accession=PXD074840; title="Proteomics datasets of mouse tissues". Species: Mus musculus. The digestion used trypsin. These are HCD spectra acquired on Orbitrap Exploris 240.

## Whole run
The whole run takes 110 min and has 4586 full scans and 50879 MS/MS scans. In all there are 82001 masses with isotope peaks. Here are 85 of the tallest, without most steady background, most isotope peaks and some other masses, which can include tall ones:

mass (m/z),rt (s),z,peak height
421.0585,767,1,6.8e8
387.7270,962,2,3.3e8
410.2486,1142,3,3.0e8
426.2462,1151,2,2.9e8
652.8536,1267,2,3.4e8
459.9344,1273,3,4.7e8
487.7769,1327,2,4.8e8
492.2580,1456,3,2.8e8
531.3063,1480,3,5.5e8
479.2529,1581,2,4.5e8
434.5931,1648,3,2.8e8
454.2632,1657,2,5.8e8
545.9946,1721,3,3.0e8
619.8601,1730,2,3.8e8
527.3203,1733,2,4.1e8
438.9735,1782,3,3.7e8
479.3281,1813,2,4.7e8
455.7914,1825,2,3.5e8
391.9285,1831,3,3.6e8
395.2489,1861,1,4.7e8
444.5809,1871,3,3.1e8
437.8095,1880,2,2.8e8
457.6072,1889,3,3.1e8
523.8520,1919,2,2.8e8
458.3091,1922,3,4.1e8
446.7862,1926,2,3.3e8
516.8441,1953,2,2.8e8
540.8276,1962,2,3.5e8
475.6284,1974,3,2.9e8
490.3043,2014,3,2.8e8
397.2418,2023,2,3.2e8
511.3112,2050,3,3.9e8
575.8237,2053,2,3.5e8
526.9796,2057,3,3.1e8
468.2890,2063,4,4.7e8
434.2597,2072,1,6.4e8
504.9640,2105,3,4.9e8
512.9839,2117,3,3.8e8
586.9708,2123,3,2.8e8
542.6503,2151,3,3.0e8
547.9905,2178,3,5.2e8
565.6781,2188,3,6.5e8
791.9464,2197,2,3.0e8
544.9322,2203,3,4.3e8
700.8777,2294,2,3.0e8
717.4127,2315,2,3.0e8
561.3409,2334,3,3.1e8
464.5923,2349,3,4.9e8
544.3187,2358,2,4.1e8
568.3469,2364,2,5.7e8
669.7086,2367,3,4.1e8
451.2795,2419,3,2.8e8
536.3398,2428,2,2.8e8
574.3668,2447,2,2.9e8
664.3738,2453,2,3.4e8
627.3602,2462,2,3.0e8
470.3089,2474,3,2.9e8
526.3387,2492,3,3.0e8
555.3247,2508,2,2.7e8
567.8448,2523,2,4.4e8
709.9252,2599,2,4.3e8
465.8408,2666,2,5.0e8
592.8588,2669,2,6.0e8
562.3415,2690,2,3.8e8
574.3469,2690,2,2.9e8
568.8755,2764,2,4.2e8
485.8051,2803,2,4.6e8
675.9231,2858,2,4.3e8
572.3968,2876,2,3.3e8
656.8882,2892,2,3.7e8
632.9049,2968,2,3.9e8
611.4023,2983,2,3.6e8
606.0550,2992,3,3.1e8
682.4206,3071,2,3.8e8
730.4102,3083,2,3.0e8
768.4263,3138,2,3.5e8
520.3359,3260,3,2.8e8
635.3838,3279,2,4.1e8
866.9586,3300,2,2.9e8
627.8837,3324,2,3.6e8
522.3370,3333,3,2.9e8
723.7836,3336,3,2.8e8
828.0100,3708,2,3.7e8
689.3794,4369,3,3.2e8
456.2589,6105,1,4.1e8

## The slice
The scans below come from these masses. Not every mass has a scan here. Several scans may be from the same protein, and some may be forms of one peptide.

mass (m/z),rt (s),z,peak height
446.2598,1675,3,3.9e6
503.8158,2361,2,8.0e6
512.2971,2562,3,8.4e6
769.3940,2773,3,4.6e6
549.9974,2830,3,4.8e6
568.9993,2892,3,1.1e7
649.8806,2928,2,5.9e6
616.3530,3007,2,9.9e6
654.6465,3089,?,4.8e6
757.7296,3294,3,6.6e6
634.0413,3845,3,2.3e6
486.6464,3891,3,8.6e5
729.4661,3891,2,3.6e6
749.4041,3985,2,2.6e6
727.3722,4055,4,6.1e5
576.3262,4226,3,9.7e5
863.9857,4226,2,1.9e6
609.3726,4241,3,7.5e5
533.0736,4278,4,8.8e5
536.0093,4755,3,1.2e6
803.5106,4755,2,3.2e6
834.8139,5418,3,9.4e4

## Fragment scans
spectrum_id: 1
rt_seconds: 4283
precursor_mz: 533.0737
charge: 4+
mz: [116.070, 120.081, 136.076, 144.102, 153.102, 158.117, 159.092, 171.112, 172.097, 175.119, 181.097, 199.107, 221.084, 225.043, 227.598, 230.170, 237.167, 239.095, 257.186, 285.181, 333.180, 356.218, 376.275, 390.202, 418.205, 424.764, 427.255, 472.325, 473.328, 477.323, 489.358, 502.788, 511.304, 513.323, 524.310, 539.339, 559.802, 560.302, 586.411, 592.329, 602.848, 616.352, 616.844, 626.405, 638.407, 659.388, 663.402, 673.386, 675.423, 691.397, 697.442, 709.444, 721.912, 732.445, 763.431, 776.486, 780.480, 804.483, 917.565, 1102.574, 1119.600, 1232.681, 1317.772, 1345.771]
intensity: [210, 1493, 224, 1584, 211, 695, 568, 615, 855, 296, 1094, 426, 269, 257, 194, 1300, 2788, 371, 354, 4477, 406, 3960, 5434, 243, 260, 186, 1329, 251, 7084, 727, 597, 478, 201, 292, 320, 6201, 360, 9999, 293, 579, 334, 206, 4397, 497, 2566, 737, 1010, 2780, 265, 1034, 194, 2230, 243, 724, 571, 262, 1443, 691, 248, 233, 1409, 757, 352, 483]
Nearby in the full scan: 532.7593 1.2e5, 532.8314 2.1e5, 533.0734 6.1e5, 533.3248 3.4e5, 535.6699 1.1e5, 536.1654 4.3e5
Best match: [+229.1629]-FRETLQDLLPTLPK[+229.1629], probability 99%
From: SEC14-like protein 4 (Sec14l4, Q8R0F9)
Matched peaks: F immonium at 120.081, int. PT-CO at 171.112, int. PT-H2O at 181.097, int. PT at 199.107, tag ion at 230.170, y2 2+ at 237.167, y1 at 376.275, y2 at 473.328, b6 2+ at 502.788, b7 2+ at 560.302, y3 at 586.411, b8 2+ at 616.844, b9 2+ at 673.386, b10 2+ at 721.912, b4 at 763.431, b7-NH3 at 1102.574, b7 at 1119.600, b8 at 1232.681, a9 at 1317.772, b9 at 1345.771

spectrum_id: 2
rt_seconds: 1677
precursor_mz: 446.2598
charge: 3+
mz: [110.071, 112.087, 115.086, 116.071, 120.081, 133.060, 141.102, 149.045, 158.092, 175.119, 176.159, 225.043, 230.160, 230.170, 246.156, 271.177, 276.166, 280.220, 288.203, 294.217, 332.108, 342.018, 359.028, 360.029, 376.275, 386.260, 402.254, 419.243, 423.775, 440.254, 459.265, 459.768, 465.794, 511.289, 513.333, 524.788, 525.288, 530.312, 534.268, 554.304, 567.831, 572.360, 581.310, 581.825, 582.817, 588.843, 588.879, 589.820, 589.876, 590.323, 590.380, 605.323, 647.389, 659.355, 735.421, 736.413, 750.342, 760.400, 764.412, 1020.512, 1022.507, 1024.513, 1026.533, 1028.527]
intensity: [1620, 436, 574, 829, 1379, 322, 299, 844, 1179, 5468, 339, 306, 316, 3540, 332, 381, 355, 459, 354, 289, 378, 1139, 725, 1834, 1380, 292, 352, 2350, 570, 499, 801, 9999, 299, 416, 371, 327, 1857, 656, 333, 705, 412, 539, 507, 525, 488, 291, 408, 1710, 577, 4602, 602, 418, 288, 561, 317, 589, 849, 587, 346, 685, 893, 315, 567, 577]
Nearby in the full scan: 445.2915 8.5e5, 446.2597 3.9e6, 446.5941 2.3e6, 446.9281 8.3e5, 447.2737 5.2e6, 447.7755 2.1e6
Best match: [+229.1629]-K[+229.1629]SEDMLR, probability 99%
From: SEC14-like protein 4 (Sec14l4, Q8R0F9)
Matched peaks: R-NH3 immonium at 112.087, y1-NH3 at 158.092, y1 at 175.119, tag ion at 230.170, y2-NH3 at 271.177, y2 at 288.203, b1 2+ at 294.217, int. SED at 332.108, b3 2+ at 402.254, y3 at 419.243, p-H2O 3+ at 440.254, b4 2+ at 459.768, b5 2+ at 525.288, y4 at 534.268, b6 2+ at 581.825, y6 at 750.342

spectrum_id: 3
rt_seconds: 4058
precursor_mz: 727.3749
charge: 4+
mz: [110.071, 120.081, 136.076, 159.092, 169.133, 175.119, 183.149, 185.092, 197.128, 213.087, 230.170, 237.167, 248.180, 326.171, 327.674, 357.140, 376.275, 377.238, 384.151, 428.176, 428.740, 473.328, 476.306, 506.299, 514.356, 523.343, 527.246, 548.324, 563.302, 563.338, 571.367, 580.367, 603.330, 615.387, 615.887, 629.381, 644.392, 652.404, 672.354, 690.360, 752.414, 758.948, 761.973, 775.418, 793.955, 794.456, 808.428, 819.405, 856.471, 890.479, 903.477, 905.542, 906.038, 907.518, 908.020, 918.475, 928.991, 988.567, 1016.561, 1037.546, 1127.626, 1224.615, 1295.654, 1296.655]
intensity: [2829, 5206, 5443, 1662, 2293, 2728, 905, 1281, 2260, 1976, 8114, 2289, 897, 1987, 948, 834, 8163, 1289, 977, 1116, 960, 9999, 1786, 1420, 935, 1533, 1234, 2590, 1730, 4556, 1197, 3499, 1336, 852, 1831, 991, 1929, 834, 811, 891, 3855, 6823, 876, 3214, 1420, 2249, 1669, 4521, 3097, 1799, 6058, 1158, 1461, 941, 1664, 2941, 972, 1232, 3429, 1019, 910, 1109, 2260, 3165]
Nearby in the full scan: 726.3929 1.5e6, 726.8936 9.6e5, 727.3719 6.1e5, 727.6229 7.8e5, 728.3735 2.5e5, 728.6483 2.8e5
Best match: [+229.1629]-FVSPDQLPVEFGGTMTDPDGNPK[+229.1629], probability 90%
From: SEC14-like protein 4 (Sec14l4, Q8R0F9)
Matched peaks: F immonium at 120.081, tag ion at 230.170, y2 2+ at 237.167, int. PVE at 326.171, y1 at 376.275, b1 at 377.238, int. PDGN at 384.151, int. SPDQ at 428.176, y6 2+ at 428.740, y2 at 473.328, b2 at 476.306, b3 at 563.338, y4 at 644.392, b5 at 775.418, y6 at 856.471, b6 at 903.477, a7 at 988.567, b7 at 1016.561

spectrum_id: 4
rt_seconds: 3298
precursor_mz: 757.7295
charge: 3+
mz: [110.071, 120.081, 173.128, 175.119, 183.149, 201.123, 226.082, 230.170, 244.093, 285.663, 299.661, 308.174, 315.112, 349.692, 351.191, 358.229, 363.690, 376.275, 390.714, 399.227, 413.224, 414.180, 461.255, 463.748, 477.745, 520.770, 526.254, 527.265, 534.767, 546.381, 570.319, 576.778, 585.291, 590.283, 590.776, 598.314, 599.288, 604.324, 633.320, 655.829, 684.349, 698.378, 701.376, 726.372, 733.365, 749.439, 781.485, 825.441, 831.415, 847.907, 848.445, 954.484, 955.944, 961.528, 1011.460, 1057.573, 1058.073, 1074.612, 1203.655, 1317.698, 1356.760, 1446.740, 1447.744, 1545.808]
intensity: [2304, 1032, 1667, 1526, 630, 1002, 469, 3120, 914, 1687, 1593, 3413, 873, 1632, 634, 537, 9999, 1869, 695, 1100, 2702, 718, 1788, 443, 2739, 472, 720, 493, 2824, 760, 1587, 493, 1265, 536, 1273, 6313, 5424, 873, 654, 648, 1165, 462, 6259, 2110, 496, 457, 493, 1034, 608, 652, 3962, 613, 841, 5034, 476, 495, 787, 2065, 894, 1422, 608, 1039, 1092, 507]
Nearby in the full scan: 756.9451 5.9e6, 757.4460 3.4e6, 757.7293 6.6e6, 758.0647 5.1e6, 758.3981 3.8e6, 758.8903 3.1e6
Best match: [+229.1629]-GSSHQVENEILFPGC[+57.0215]VLR, probability 99%
From: SEC14-like protein 4 (Sec14l4, Q8R0F9)
Matched peaks: H immonium at 110.071, F immonium at 120.081, y1 at 175.119, int. EN-H2O at 226.082, tag ion at 230.170, int. EN at 244.093, b4 2+ at 299.661, int. PGC[+57.0215] at 315.112, y6 2+ at 351.191, b5 2+ at 363.690, b6 2+ at 413.224, int. PGC[+57.0215]V at 414.180, b3 at 461.255, b7 2+ at 477.745, b8-NH3 2+ at 526.254, int. PGC[+57.0215]VL at 527.265, b8 2+ at 534.767, a4 at 570.319, b9-H2O 2+ at 590.283, b9-NH3 2+ at 590.776, b4 at 598.314, b9 2+ at 599.288, y5 at 604.324, y16 3+ at 633.320, b10 2+ at 655.829, y6-NH3 at 684.349, a5 at 698.378, y6 at 701.376, b5 at 726.372, b6 at 825.441, y7-NH3 at 831.415, y7 at 848.445, b7 at 954.484, y8 at 961.528, y9 at 1074.612, y10 at 1203.655, y11 at 1317.698, y12 at 1446.740, y12 iso1 at 1447.744, y13 at 1545.808

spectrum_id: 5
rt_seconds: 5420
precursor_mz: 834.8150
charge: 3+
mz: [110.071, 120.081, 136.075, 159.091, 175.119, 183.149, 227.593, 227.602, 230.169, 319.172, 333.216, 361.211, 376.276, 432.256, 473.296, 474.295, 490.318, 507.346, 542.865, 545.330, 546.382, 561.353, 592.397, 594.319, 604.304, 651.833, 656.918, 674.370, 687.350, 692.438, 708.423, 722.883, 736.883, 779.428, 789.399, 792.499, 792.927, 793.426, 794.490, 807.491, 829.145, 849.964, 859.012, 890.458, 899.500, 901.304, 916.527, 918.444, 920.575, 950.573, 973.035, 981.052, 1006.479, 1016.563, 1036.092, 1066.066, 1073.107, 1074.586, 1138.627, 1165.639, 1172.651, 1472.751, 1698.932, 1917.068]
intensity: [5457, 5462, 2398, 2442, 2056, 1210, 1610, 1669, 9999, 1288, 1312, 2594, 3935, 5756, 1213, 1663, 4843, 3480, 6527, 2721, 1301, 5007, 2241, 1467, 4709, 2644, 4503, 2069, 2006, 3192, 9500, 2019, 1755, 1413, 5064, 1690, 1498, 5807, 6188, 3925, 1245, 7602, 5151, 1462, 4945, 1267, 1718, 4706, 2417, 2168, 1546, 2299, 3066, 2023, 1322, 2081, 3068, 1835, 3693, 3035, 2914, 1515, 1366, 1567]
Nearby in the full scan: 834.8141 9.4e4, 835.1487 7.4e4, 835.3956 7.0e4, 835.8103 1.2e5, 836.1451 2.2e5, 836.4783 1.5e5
Best match: [+229.1629]-AIEK[+229.1629]LAVEALSSLDGDLSGR, probability 90%
From: Creatine kinase B-type (Ckb, Q04447)
Matched peaks: y1 at 175.119, y3 at 319.172, y4 at 432.256, b5 2+ at 507.346, b6 2+ at 542.865, b7 2+ at 592.397, y6 at 604.304, b8 2+ at 656.918, b9 2+ at 692.438, b11 2+ at 792.499, y16-H2O 2+ at 792.927, p-NH3 3+ at 829.145, y10 at 1006.479, b16 2+ at 1036.092, y15-NH3 at 1472.751
Probably mixed in: [+229.1629]-MLAEDELRDAVLLVFANK[+229.1629], 3+, precursor 835.81. Ions: y1 at 376.276, b2 at 474.295, y2 at 490.318, b3 at 545.330, y4 at 708.423, b5 at 789.399, y5 at 807.491, b6 at 918.444, y6 at 920.575, b13 at 1698.932

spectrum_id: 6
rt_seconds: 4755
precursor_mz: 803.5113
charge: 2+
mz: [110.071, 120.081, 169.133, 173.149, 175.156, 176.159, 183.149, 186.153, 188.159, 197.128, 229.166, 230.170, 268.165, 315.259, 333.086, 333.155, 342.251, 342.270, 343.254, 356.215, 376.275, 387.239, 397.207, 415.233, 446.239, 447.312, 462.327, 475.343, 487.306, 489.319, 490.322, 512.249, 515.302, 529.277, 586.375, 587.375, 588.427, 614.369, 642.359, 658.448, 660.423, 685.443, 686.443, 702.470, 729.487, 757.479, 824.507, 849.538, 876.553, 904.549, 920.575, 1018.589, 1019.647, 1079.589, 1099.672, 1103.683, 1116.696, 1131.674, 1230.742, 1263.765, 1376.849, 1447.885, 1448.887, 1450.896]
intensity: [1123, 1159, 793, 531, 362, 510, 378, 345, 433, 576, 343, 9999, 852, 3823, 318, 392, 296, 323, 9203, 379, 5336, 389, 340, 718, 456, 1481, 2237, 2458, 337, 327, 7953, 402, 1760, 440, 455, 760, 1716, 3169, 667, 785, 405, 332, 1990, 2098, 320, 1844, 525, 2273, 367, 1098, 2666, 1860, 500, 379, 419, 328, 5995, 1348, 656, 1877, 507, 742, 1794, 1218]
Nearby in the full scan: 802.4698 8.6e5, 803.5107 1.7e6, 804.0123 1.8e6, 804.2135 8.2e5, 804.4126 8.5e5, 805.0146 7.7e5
Best match: [+229.1629]-LFPVAFNLVK[+229.1629], probability 99%
From: SEC14-like protein 4 (Sec14l4, Q8R0F9)
Matched peaks: F immonium at 120.081, int. PV-CO at 169.133, int. PV at 197.128, tag ion at 230.170, int. PVA at 268.165, a1 at 315.259, int. AFN at 333.155, b1 at 343.254, y1 at 376.275, int. FPVA at 415.233, int. AFNL at 446.239, a2 at 462.327, y2 at 475.343, b2 at 490.322, int. PVAFN at 529.277, b3 at 587.375, y3 at 588.427, int. PVAFNL at 642.359, a4 at 658.448, y4-NH3 at 685.443, b4 at 686.443, y4 at 702.470, a5 at 729.487, b5 at 757.479, y5 at 849.538, a6 at 876.553, b6 at 904.549, y6 at 920.575, b7 at 1018.589, y7 at 1019.647, y8-NH3 at 1099.672, a8 at 1103.683, y8 at 1116.696, b8 at 1131.674, b9 at 1230.742, y9 at 1263.765
Probably mixed in: [+229.1629]-VGEVPLADSILC[+57.0215]DGLTDAFHNYHMGITAENVAK[+229.1629], 5+, precursor 804.01. Ions: y2 at 447.312, b3 at 515.302, b4 at 614.369, y4 at 660.423, b6 at 824.507

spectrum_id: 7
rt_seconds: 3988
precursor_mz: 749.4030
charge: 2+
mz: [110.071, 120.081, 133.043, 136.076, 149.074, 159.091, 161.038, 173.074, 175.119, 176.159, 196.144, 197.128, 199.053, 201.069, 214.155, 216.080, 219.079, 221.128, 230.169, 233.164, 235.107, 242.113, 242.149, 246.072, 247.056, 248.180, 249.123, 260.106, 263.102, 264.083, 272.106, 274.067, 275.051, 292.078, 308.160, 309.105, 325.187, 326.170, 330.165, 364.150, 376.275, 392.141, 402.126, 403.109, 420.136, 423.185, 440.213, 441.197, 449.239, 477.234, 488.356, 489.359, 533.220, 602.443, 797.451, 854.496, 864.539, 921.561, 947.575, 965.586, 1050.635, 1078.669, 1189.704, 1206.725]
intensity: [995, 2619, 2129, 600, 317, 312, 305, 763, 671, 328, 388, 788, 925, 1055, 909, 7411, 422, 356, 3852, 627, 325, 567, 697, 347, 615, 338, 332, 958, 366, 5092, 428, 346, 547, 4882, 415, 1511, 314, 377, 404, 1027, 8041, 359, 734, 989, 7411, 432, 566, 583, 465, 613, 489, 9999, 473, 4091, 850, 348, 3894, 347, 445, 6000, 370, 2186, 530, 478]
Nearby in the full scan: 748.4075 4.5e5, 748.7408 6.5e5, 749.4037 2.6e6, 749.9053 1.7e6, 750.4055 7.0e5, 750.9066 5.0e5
Best match: C[+57.0215]MQLTDFILK[+229.1629], probability 99%
From: Large ribosomal subunit protein eL14 (Rpl14, Q9CR57)
Matched peaks: F immonium at 120.081, a1 at 133.043, int. QL-CO at 214.155, tag ion at 230.169, int. DF-CO at 235.107, int. QL at 242.149, int. MQ at 260.106, int. DF at 263.102, a2 at 264.083, b2-H2O at 274.067, b2 at 292.078, int. LTD at 330.165, int. TDF at 364.150, y1 at 376.275, a3 at 392.141, b3-H2O at 402.126, b3-NH3 at 403.109, b3 at 420.136, int. LTDF at 477.234, y2 at 489.359, b4 at 533.220, y3 at 602.443, y5 at 864.539, y6-H2O at 947.575, y6 at 965.586, y7 at 1078.669, y8-NH3 at 1189.704, y8 at 1206.725

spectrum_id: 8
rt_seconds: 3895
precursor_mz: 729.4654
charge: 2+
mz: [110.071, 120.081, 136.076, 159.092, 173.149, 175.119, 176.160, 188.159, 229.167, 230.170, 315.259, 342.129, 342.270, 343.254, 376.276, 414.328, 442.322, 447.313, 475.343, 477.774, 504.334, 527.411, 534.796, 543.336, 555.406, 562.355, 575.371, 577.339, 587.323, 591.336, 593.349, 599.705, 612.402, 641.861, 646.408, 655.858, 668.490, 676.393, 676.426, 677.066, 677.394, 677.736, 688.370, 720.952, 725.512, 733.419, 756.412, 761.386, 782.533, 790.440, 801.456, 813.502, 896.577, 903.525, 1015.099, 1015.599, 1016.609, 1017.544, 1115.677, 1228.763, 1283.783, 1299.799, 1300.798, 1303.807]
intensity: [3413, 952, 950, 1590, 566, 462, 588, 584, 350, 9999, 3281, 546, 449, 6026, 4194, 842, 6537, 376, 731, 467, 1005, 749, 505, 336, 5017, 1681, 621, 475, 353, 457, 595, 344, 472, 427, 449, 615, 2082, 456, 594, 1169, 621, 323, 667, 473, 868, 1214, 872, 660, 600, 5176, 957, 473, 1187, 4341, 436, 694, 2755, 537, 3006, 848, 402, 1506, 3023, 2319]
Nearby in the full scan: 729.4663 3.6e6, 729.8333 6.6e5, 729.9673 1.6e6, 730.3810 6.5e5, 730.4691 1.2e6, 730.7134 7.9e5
Best match: [+229.1629]-IVILGGNWK[+229.1629], probability 99%
From: SEC14-like protein 4 (Sec14l4, Q8R0F9)
Matched peaks: W immonium at 159.092, tag ion at 230.170, a1 at 315.259, b1 at 343.254, y1 at 376.276, a2 at 414.328, b2 at 442.322, a3 at 527.411, b3 at 555.406, y2 at 562.355, b4 at 668.490, y3 at 676.393, p-NH3 2+ at 720.952, b5 at 725.512, y4 at 733.419, b6 at 782.533, y5 at 790.440, b7 at 896.577, y6 at 903.525, y7 at 1016.609, y8 at 1115.677
Probably mixed in: [+229.1629]-LEDTLWAGLTDQHVK[+229.1629], 3+, precursor 728.74. Ions: y2 at 475.343, b3 at 587.323, y3 at 612.402, b4 at 688.370, b5 at 801.456

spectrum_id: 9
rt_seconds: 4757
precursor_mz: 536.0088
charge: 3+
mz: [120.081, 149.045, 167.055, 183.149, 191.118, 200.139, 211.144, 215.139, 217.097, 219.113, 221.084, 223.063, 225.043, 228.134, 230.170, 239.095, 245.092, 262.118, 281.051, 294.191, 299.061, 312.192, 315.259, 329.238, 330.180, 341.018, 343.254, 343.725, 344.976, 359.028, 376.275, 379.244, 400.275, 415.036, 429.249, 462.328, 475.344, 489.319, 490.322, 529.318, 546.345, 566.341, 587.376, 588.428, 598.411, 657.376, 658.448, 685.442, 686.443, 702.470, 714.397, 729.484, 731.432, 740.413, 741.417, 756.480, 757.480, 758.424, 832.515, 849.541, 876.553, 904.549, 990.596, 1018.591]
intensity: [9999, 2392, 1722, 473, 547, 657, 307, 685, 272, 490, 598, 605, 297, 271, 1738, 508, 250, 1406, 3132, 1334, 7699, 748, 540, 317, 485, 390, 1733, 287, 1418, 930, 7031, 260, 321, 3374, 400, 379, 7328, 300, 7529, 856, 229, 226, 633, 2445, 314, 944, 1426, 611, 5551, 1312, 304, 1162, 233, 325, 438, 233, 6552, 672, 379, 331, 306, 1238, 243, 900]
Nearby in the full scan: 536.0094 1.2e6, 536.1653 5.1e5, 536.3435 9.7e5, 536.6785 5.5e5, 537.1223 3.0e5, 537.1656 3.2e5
The same neutral mass as scan 6, at another charge and at about the same time. Shared peaks include that scan's b5, b6, b7, y1, y2, y3, y4 and y5.
Best match: [+229.1629]-LFPVAFNLVK[+229.1629], probability 99%
From: SEC14-like protein 4 (Sec14l4, Q8R0F9)
Matched peaks: F immonium at 120.081, int. AF-CO at 191.118, int. NL-CO at 200.139, int. AF at 219.113, int. NL at 228.134, tag ion at 230.170, int. FN at 262.118, a1 at 315.259, b1 at 343.254, y1 at 376.275, a2 at 462.328, y2 at 475.344, b2 at 490.322, b3 at 587.376, y3 at 588.428, a4 at 658.448, y4-NH3 at 685.442, b4 at 686.443, y4 at 702.470, a5 at 729.484, b5 at 757.480, y5-NH3 at 832.515, y5 at 849.541, a6 at 876.553, b6 at 904.549, a7 at 990.596, b7 at 1018.591

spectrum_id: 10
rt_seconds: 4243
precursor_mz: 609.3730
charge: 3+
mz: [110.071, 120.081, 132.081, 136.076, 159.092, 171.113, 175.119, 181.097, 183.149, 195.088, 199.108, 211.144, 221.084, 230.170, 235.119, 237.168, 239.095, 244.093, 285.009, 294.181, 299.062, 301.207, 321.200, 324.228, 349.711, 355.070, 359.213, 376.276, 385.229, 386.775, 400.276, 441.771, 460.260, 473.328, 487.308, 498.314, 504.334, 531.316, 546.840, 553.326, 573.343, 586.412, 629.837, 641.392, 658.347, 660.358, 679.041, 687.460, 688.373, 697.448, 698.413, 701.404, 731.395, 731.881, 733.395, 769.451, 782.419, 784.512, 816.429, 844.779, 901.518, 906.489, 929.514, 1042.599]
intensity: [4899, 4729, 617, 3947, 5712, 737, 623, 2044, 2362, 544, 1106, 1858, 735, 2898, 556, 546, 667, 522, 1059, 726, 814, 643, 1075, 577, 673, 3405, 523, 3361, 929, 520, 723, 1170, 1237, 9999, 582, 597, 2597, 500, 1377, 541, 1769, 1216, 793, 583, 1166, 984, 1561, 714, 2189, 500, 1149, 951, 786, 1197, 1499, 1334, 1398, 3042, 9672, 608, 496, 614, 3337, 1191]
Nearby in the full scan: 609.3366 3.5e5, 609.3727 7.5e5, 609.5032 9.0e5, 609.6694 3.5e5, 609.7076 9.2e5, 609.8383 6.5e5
Against scan 1, this peptide measures about 303.17 Da lighter. Recurring here: that scan's y1, y2, y2 2+ and y3. Moved by the same mass: that scan's b4 to 460.260 (b2 here), b7 to 816.429 (b5 here), b8 to 929.514 (b6 here), b9 to 1042.599 (b7 here).
Best match: [+229.1629]-ETLQDLLPTLPK[+229.1629], probability 99%
From: SEC14-like protein 4 (Sec14l4, Q8R0F9)
Matched peaks: tag ion at 230.170, y2 2+ at 237.168, int. LLP at 324.228, b1 at 359.213, y1 at 376.276, b2 at 460.260, y2 at 473.328, b3 at 573.343, y3 at 586.412, y4 at 687.460, b4 at 701.404, y5 at 784.512, b5 at 816.429, a6 at 901.518, b6 at 929.514, b7 at 1042.599
Probably mixed in: [+229.1629]-AVMEALREEGFPIRPHYFWPLLAGHQK[+229.1629], 6+, precursor 609.34. Ions: b2 at 400.276, y2 at 504.334, b3 at 531.316, y3 at 641.392, b4 at 660.358, y4 at 698.413, b5 at 731.395, y5 at 769.451

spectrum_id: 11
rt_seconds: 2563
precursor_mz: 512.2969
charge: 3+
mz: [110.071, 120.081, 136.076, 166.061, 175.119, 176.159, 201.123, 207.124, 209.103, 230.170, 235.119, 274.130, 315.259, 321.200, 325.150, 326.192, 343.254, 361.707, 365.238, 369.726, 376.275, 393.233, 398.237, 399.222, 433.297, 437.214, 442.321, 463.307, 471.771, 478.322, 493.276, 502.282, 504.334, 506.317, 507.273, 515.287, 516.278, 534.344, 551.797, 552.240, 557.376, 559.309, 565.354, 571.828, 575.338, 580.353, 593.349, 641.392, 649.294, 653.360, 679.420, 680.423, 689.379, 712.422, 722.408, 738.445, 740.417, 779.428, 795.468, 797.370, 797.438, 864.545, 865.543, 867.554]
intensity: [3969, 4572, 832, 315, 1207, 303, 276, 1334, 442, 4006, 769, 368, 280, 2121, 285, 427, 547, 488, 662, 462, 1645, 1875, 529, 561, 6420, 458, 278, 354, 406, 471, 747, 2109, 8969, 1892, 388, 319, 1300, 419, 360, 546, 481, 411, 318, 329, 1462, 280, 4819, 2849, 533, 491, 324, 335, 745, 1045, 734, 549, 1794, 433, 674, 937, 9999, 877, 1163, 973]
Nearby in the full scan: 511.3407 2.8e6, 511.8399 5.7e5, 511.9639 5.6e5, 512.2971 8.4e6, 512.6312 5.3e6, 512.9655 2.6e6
Best match: [+229.1629]-YISFGPHAGK[+229.1629], probability 99%
From: Large ribosomal subunit protein eL14 (Rpl14, Q9CR57)
Matched peaks: H immonium at 110.071, F immonium at 120.081, Y immonium at 136.076, int. IS at 201.123, int. PH-CO at 207.124, int. HA at 209.103, tag ion at 230.170, int. PH at 235.119, y4 2+ at 321.200, a1 at 365.238, y5 2+ at 369.726, y1 at 376.275, b1 at 393.233, y6 2+ at 398.237, y2 at 433.297, y7 2+ at 471.771, a2 at 478.322, y3 at 504.334, b2 at 506.317, b7-H2O 2+ at 507.273, y8 2+ at 515.287, b7 2+ at 516.278, b8 2+ at 551.797, a3 at 565.354, y9 2+ at 571.828, b3-H2O at 575.338, b3 at 593.349, y4 at 641.392, a4 at 712.422, b4-H2O at 722.408, y5 at 738.445, b4 at 740.417, b5-H2O at 779.428, y6 at 795.468, b5 at 797.438

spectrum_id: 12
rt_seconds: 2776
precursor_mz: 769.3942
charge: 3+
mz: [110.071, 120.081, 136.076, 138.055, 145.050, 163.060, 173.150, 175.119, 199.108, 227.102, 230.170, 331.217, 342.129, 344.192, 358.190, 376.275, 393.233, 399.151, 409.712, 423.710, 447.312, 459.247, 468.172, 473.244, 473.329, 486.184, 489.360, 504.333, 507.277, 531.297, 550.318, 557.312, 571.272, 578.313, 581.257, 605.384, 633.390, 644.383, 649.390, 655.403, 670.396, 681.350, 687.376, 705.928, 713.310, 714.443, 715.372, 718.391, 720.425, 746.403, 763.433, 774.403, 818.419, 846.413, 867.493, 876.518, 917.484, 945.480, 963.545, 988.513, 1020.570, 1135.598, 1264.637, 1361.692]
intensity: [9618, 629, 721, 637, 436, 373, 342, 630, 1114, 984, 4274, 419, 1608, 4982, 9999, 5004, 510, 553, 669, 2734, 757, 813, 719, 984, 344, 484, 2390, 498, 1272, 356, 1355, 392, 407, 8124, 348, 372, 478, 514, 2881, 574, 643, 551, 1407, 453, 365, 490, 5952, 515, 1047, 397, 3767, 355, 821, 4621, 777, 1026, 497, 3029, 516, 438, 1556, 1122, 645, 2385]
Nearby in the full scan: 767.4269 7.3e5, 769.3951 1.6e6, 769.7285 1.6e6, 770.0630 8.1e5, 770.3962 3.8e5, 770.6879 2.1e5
Best match: [+229.1629]-YNAHMVPEDGSLNC[+57.0215]LK[+229.1629], probability 99%
From: SEC14-like protein 4 (Sec14l4, Q8R0F9)
Matched peaks: H immonium at 110.071, Y immonium at 136.076, int. PE-CO at 199.108, int. PE at 227.102, tag ion at 230.170, int. PED at 342.129, b4 2+ at 358.190, y1 at 376.275, b1 at 393.233, int. PEDG at 399.151, b5 2+ at 423.710, b6 2+ at 473.244, int. PEDGS at 486.184, y2 at 489.360, b2 at 507.277, a3 at 550.318, b3 at 578.313, y3 at 649.390, y10 2+ at 681.350, a4 at 687.376, b4 at 715.372, y4-NH3 at 746.403, y4 at 763.433, a5 at 818.419, b5 at 846.413, y5 at 876.518, a6 at 917.484, b6 at 945.480, y6 at 963.545, y7 at 1020.570, y8 at 1135.598, y9 at 1264.637, y10 at 1361.692

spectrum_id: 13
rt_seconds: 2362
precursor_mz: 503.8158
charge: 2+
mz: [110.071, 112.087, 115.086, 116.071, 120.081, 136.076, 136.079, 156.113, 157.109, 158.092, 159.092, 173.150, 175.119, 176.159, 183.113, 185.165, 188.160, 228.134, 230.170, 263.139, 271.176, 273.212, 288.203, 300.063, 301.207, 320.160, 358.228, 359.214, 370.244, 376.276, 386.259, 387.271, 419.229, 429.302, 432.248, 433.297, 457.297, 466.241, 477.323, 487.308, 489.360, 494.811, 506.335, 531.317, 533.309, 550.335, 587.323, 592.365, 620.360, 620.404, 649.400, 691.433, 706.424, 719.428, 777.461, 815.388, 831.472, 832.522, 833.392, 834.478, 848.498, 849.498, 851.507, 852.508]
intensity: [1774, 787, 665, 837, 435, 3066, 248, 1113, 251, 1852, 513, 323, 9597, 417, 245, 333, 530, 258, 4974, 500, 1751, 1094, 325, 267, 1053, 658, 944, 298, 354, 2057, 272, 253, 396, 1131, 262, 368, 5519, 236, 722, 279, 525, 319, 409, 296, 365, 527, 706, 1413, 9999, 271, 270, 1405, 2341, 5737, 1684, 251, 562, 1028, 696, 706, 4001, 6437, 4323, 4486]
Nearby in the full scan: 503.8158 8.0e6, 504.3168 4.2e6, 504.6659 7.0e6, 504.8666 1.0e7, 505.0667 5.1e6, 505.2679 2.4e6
Best match: [+229.1629]-AGVYVLR, probability 99%
From: SEC14-like protein 4 (Sec14l4, Q8R0F9)
Matched peaks: R-NH3 immonium at 112.087, Y immonium at 136.076, y1-H2O at 157.109, y1-NH3 at 158.092, y1 at 175.119, tag ion at 230.170, int. VY at 263.139, y2-NH3 at 271.176, a1 at 273.212, y2 at 288.203, b1 at 301.207, int. GVY at 320.160, b2 at 358.228, y3-NH3 at 370.244, y3 at 387.271, int. GVYV at 419.229, a3 at 429.302, b3 at 457.297, p-H2O 2+ at 494.811, y4-NH3 at 533.309, y4 at 550.335, a4 at 592.365, b4 at 620.360, y5 at 649.400, a5 at 691.433, y6 at 706.424, b5 at 719.428

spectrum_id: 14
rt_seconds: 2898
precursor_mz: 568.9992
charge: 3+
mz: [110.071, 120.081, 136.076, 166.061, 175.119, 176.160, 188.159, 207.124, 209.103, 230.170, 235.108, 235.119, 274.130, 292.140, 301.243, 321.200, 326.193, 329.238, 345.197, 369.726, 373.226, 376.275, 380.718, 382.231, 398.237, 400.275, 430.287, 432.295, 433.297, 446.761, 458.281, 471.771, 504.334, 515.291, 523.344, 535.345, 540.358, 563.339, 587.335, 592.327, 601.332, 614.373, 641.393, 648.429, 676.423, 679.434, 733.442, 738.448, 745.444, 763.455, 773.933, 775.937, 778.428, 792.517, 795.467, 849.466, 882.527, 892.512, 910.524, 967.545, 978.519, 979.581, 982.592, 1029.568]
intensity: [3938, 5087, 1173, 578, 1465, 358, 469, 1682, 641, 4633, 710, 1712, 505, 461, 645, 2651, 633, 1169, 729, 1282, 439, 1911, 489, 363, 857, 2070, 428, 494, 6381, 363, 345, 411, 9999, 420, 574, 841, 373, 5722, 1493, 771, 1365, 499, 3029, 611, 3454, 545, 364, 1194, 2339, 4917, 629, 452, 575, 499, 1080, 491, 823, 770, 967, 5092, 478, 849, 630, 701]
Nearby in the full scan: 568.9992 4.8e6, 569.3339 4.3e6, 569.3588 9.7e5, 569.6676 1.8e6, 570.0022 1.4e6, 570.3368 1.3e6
Relative to scan 11, this peptide measures about 170.11 Da heavier. The peaks in common include scan 11's y4, y4 2+, y5, y5 2+, y6, y6 2+, y7 2+ and y8 2+. Moved by the same mass: scan 11's b1 to 563.339 (b3 here), b2 to 676.423 (b4 here), b3 to 763.455 (b5 here), b4 to 910.524 (b6 here), b5 to 967.545 (b7 here).
Best match: [+229.1629]-VAYISFGPHAGK[+229.1629], probability 99%
From: Large ribosomal subunit protein eL14 (Rpl14, Q9CR57)
Matched peaks: H immonium at 110.071, F immonium at 120.081, Y immonium at 136.076, int. PH-CO at 207.124, int. HA at 209.103, tag ion at 230.170, int. AY at 235.108, int. PH at 235.119, int. GPH at 292.140, a1 at 301.243, y4 2+ at 321.200, b1 at 329.238, y5 2+ at 369.726, y1 at 376.275, y6 2+ at 398.237, b2 at 400.275, y2 at 433.297, y7 2+ at 471.771, y3 at 504.334, y8 2+ at 515.291, a3 at 535.345, b3 at 563.339, b9-H2O 2+ at 592.327, b9 2+ at 601.332, y4 at 641.393, a4 at 648.429, b4 at 676.423, y5 at 738.448, b5-H2O at 745.444, b5 at 763.455, y6 at 795.467, a6 at 882.527, b6-H2O at 892.512, b6 at 910.524, b7 at 967.545, y8 at 1029.568

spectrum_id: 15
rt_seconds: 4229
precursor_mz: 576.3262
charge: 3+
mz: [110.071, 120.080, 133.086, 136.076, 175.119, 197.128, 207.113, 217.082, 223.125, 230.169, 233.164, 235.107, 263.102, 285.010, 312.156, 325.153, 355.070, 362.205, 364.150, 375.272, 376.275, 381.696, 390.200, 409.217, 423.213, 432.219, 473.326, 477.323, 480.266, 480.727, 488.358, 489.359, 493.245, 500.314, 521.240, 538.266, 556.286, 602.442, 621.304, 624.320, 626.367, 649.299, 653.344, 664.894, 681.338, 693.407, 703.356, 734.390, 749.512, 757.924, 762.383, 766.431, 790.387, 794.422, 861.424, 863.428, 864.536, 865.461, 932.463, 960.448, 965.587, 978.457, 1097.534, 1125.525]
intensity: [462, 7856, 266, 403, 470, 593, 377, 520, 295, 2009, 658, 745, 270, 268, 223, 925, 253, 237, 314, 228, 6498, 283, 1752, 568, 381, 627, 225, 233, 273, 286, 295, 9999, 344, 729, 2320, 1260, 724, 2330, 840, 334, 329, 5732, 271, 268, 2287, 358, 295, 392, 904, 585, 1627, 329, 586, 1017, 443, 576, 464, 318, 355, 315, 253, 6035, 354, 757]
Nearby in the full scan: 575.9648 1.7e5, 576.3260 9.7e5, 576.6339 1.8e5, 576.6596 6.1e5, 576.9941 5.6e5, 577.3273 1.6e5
Against scan 7, this peptide measures about 229.17 Da heavier. Shared peaks include that scan's y1, y2, y3, y5 and y6. Shifted by that mass: scan 7's b2 to 521.240, b3 to 649.299, b4 to 762.383.
Best match: [+229.1629]-C[+57.0215]MQLTDFILK[+229.1629], probability 99%
From: Large ribosomal subunit protein eL14 (Rpl14, Q9CR57)
Matched peaks: F immonium at 120.080, int. TD at 217.082, tag ion at 230.169, int. DF-CO at 235.107, int. DF at 263.102, a1 at 362.205, int. TDF at 364.150, y1 at 376.275, b1 at 390.200, y2 at 489.359, a2 at 493.245, b2 at 521.240, y3 at 602.442, a3 at 621.304, b3 at 649.299, a4 at 734.390, y4 at 749.512, b4 at 762.383, b5 at 863.428, y5 at 864.536, b6-H2O at 960.448, y6 at 965.587, b6 at 978.457, a7 at 1097.534, b7 at 1125.525

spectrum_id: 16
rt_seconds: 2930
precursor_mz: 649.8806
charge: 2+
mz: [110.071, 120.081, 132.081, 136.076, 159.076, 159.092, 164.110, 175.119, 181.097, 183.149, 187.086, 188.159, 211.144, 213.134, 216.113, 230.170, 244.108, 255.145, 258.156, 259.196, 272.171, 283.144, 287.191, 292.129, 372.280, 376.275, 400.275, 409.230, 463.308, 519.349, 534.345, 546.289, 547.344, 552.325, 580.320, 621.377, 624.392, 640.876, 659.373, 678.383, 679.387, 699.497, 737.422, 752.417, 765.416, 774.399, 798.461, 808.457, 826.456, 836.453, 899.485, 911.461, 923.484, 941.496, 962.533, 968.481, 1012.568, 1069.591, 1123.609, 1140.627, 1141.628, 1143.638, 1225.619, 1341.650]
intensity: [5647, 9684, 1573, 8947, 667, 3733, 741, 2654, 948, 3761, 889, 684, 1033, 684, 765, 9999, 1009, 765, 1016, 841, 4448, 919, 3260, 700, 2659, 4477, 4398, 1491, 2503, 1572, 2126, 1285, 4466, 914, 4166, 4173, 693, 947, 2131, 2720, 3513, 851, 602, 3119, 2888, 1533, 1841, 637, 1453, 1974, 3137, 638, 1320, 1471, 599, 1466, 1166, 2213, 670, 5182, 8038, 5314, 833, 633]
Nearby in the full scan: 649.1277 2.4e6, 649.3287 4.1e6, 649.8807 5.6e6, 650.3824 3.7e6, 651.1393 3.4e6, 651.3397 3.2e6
Best match: [+229.1629]-GLFMSASK[+229.1629], probability 99%
From: SEC14-like protein 4 (Sec14l4, Q8R0F9)
Matched peaks: F immonium at 120.081, tag ion at 230.170, a1 at 259.196, b1 at 287.191, a2 at 372.280, y1 at 376.275, b2 at 400.275, y2 at 463.308, a3 at 519.349, y3 at 534.345, b3 at 547.344, y4 at 621.377, p-H2O 2+ at 640.876, b4 at 678.383, a5 at 737.422, y5 at 752.417, b5 at 765.416, a6 at 808.457, b6 at 836.453, y6 at 899.485, b7 at 923.484, y7 at 1012.568

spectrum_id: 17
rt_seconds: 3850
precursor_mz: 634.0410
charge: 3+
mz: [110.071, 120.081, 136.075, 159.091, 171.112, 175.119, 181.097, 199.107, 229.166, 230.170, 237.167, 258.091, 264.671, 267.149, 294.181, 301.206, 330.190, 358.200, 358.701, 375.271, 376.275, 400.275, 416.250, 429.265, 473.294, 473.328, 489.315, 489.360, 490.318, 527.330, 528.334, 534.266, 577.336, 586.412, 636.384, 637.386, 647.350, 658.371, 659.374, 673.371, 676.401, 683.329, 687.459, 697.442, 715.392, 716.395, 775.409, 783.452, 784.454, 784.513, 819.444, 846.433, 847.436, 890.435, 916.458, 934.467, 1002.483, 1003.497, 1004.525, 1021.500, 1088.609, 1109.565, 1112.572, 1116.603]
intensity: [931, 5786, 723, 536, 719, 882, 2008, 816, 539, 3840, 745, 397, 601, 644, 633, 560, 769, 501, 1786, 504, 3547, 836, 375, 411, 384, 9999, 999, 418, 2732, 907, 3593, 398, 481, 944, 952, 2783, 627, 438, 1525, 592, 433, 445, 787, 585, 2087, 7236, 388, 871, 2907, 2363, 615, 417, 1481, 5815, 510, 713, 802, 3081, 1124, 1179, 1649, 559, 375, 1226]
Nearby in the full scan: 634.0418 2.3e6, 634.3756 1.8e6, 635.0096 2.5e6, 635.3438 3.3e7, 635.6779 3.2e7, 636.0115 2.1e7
Against scan 1, this peptide measures about 229.16 Da lighter. Shared peaks include scan 1's y1, y2, y2 2+ and y3. Moved by the same mass: that scan's b4 to 534.266, b7 to 890.435, b9 to 1116.603.
Best match: FRETLQDLLPTLPK[+229.1629], probability 99%
From: SEC14-like protein 4 (Sec14l4, Q8R0F9)
Matched peaks: F immonium at 120.081, tag ion at 230.170, y2 2+ at 237.167, y1 at 376.275, y2 at 473.328, b4 at 534.266, y3 at 586.412, b5 at 647.350, y4 at 687.459, b6 at 775.409, y5 at 784.513, b7 at 890.435, a9 at 1088.609, b9 at 1116.603

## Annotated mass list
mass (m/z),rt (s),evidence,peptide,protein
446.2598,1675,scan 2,[+229.1629]-K[+229.1629]SEDMLR,Sec14l4
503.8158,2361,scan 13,[+229.1629]-AGVYVLR,Sec14l4
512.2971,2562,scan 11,[+229.1629]-YISFGPHAGK[+229.1629],Rpl14
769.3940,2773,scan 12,[+229.1629]-YNAHMVPEDGSLNC[+57.0215]LK[+229.1629],Sec14l4
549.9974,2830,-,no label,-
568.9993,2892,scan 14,[+229.1629]-VAYISFGPHAGK[+229.1629],Rpl14
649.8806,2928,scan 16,[+229.1629]-GLFMSASK[+229.1629],Sec14l4
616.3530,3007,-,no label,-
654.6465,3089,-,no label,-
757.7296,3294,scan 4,[+229.1629]-GSSHQVENEILFPGC[+57.0215]VLR,Sec14l4
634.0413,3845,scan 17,FRETLQDLLPTLPK[+229.1629],Sec14l4
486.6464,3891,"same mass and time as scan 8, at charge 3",[+229.1629]-IVILGGNWK[+229.1629],Sec14l4
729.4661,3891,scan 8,[+229.1629]-IVILGGNWK[+229.1629],Sec14l4
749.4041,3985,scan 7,C[+57.0215]MQLTDFILK[+229.1629],Rpl14
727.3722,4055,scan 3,[+229.1629]-FVSPDQLPVEFGGTMTDPDGNPK[+229.1629],Sec14l4
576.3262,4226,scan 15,[+229.1629]-C[+57.0215]MQLTDFILK[+229.1629],Rpl14
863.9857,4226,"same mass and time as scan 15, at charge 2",[+229.1629]-C[+57.0215]MQLTDFILK[+229.1629],Rpl14
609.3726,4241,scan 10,[+229.1629]-ETLQDLLPTLPK[+229.1629],Sec14l4
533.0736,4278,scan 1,[+229.1629]-FRETLQDLLPTLPK[+229.1629],Sec14l4
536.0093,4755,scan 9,[+229.1629]-LFPVAFNLVK[+229.1629],Sec14l4
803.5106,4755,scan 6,[+229.1629]-LFPVAFNLVK[+229.1629],Sec14l4
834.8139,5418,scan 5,[+229.1629]-AIEK[+229.1629]LAVEALSSLDGDLSGR,Ckb

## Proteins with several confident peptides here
- Scans 1, 2, 3, 4, 6, 8, 9, 10, 12, 13, 16 and 17: 10 peptides of SEC14-like protein 4 (Sec14l4, Q8R0F9). These scans cover residues 19-32, 51-57, 110-117, 197-206, 217-225, 231-253, 287-304 and 342-364 of its 403 residues.
- Scans 7, 11, 14 and 15: 3 peptides of Large ribosomal subunit protein eL14 (Rpl14, Q9CR57). These scans cover residues 12-23 and 54-63 of its 217 residues.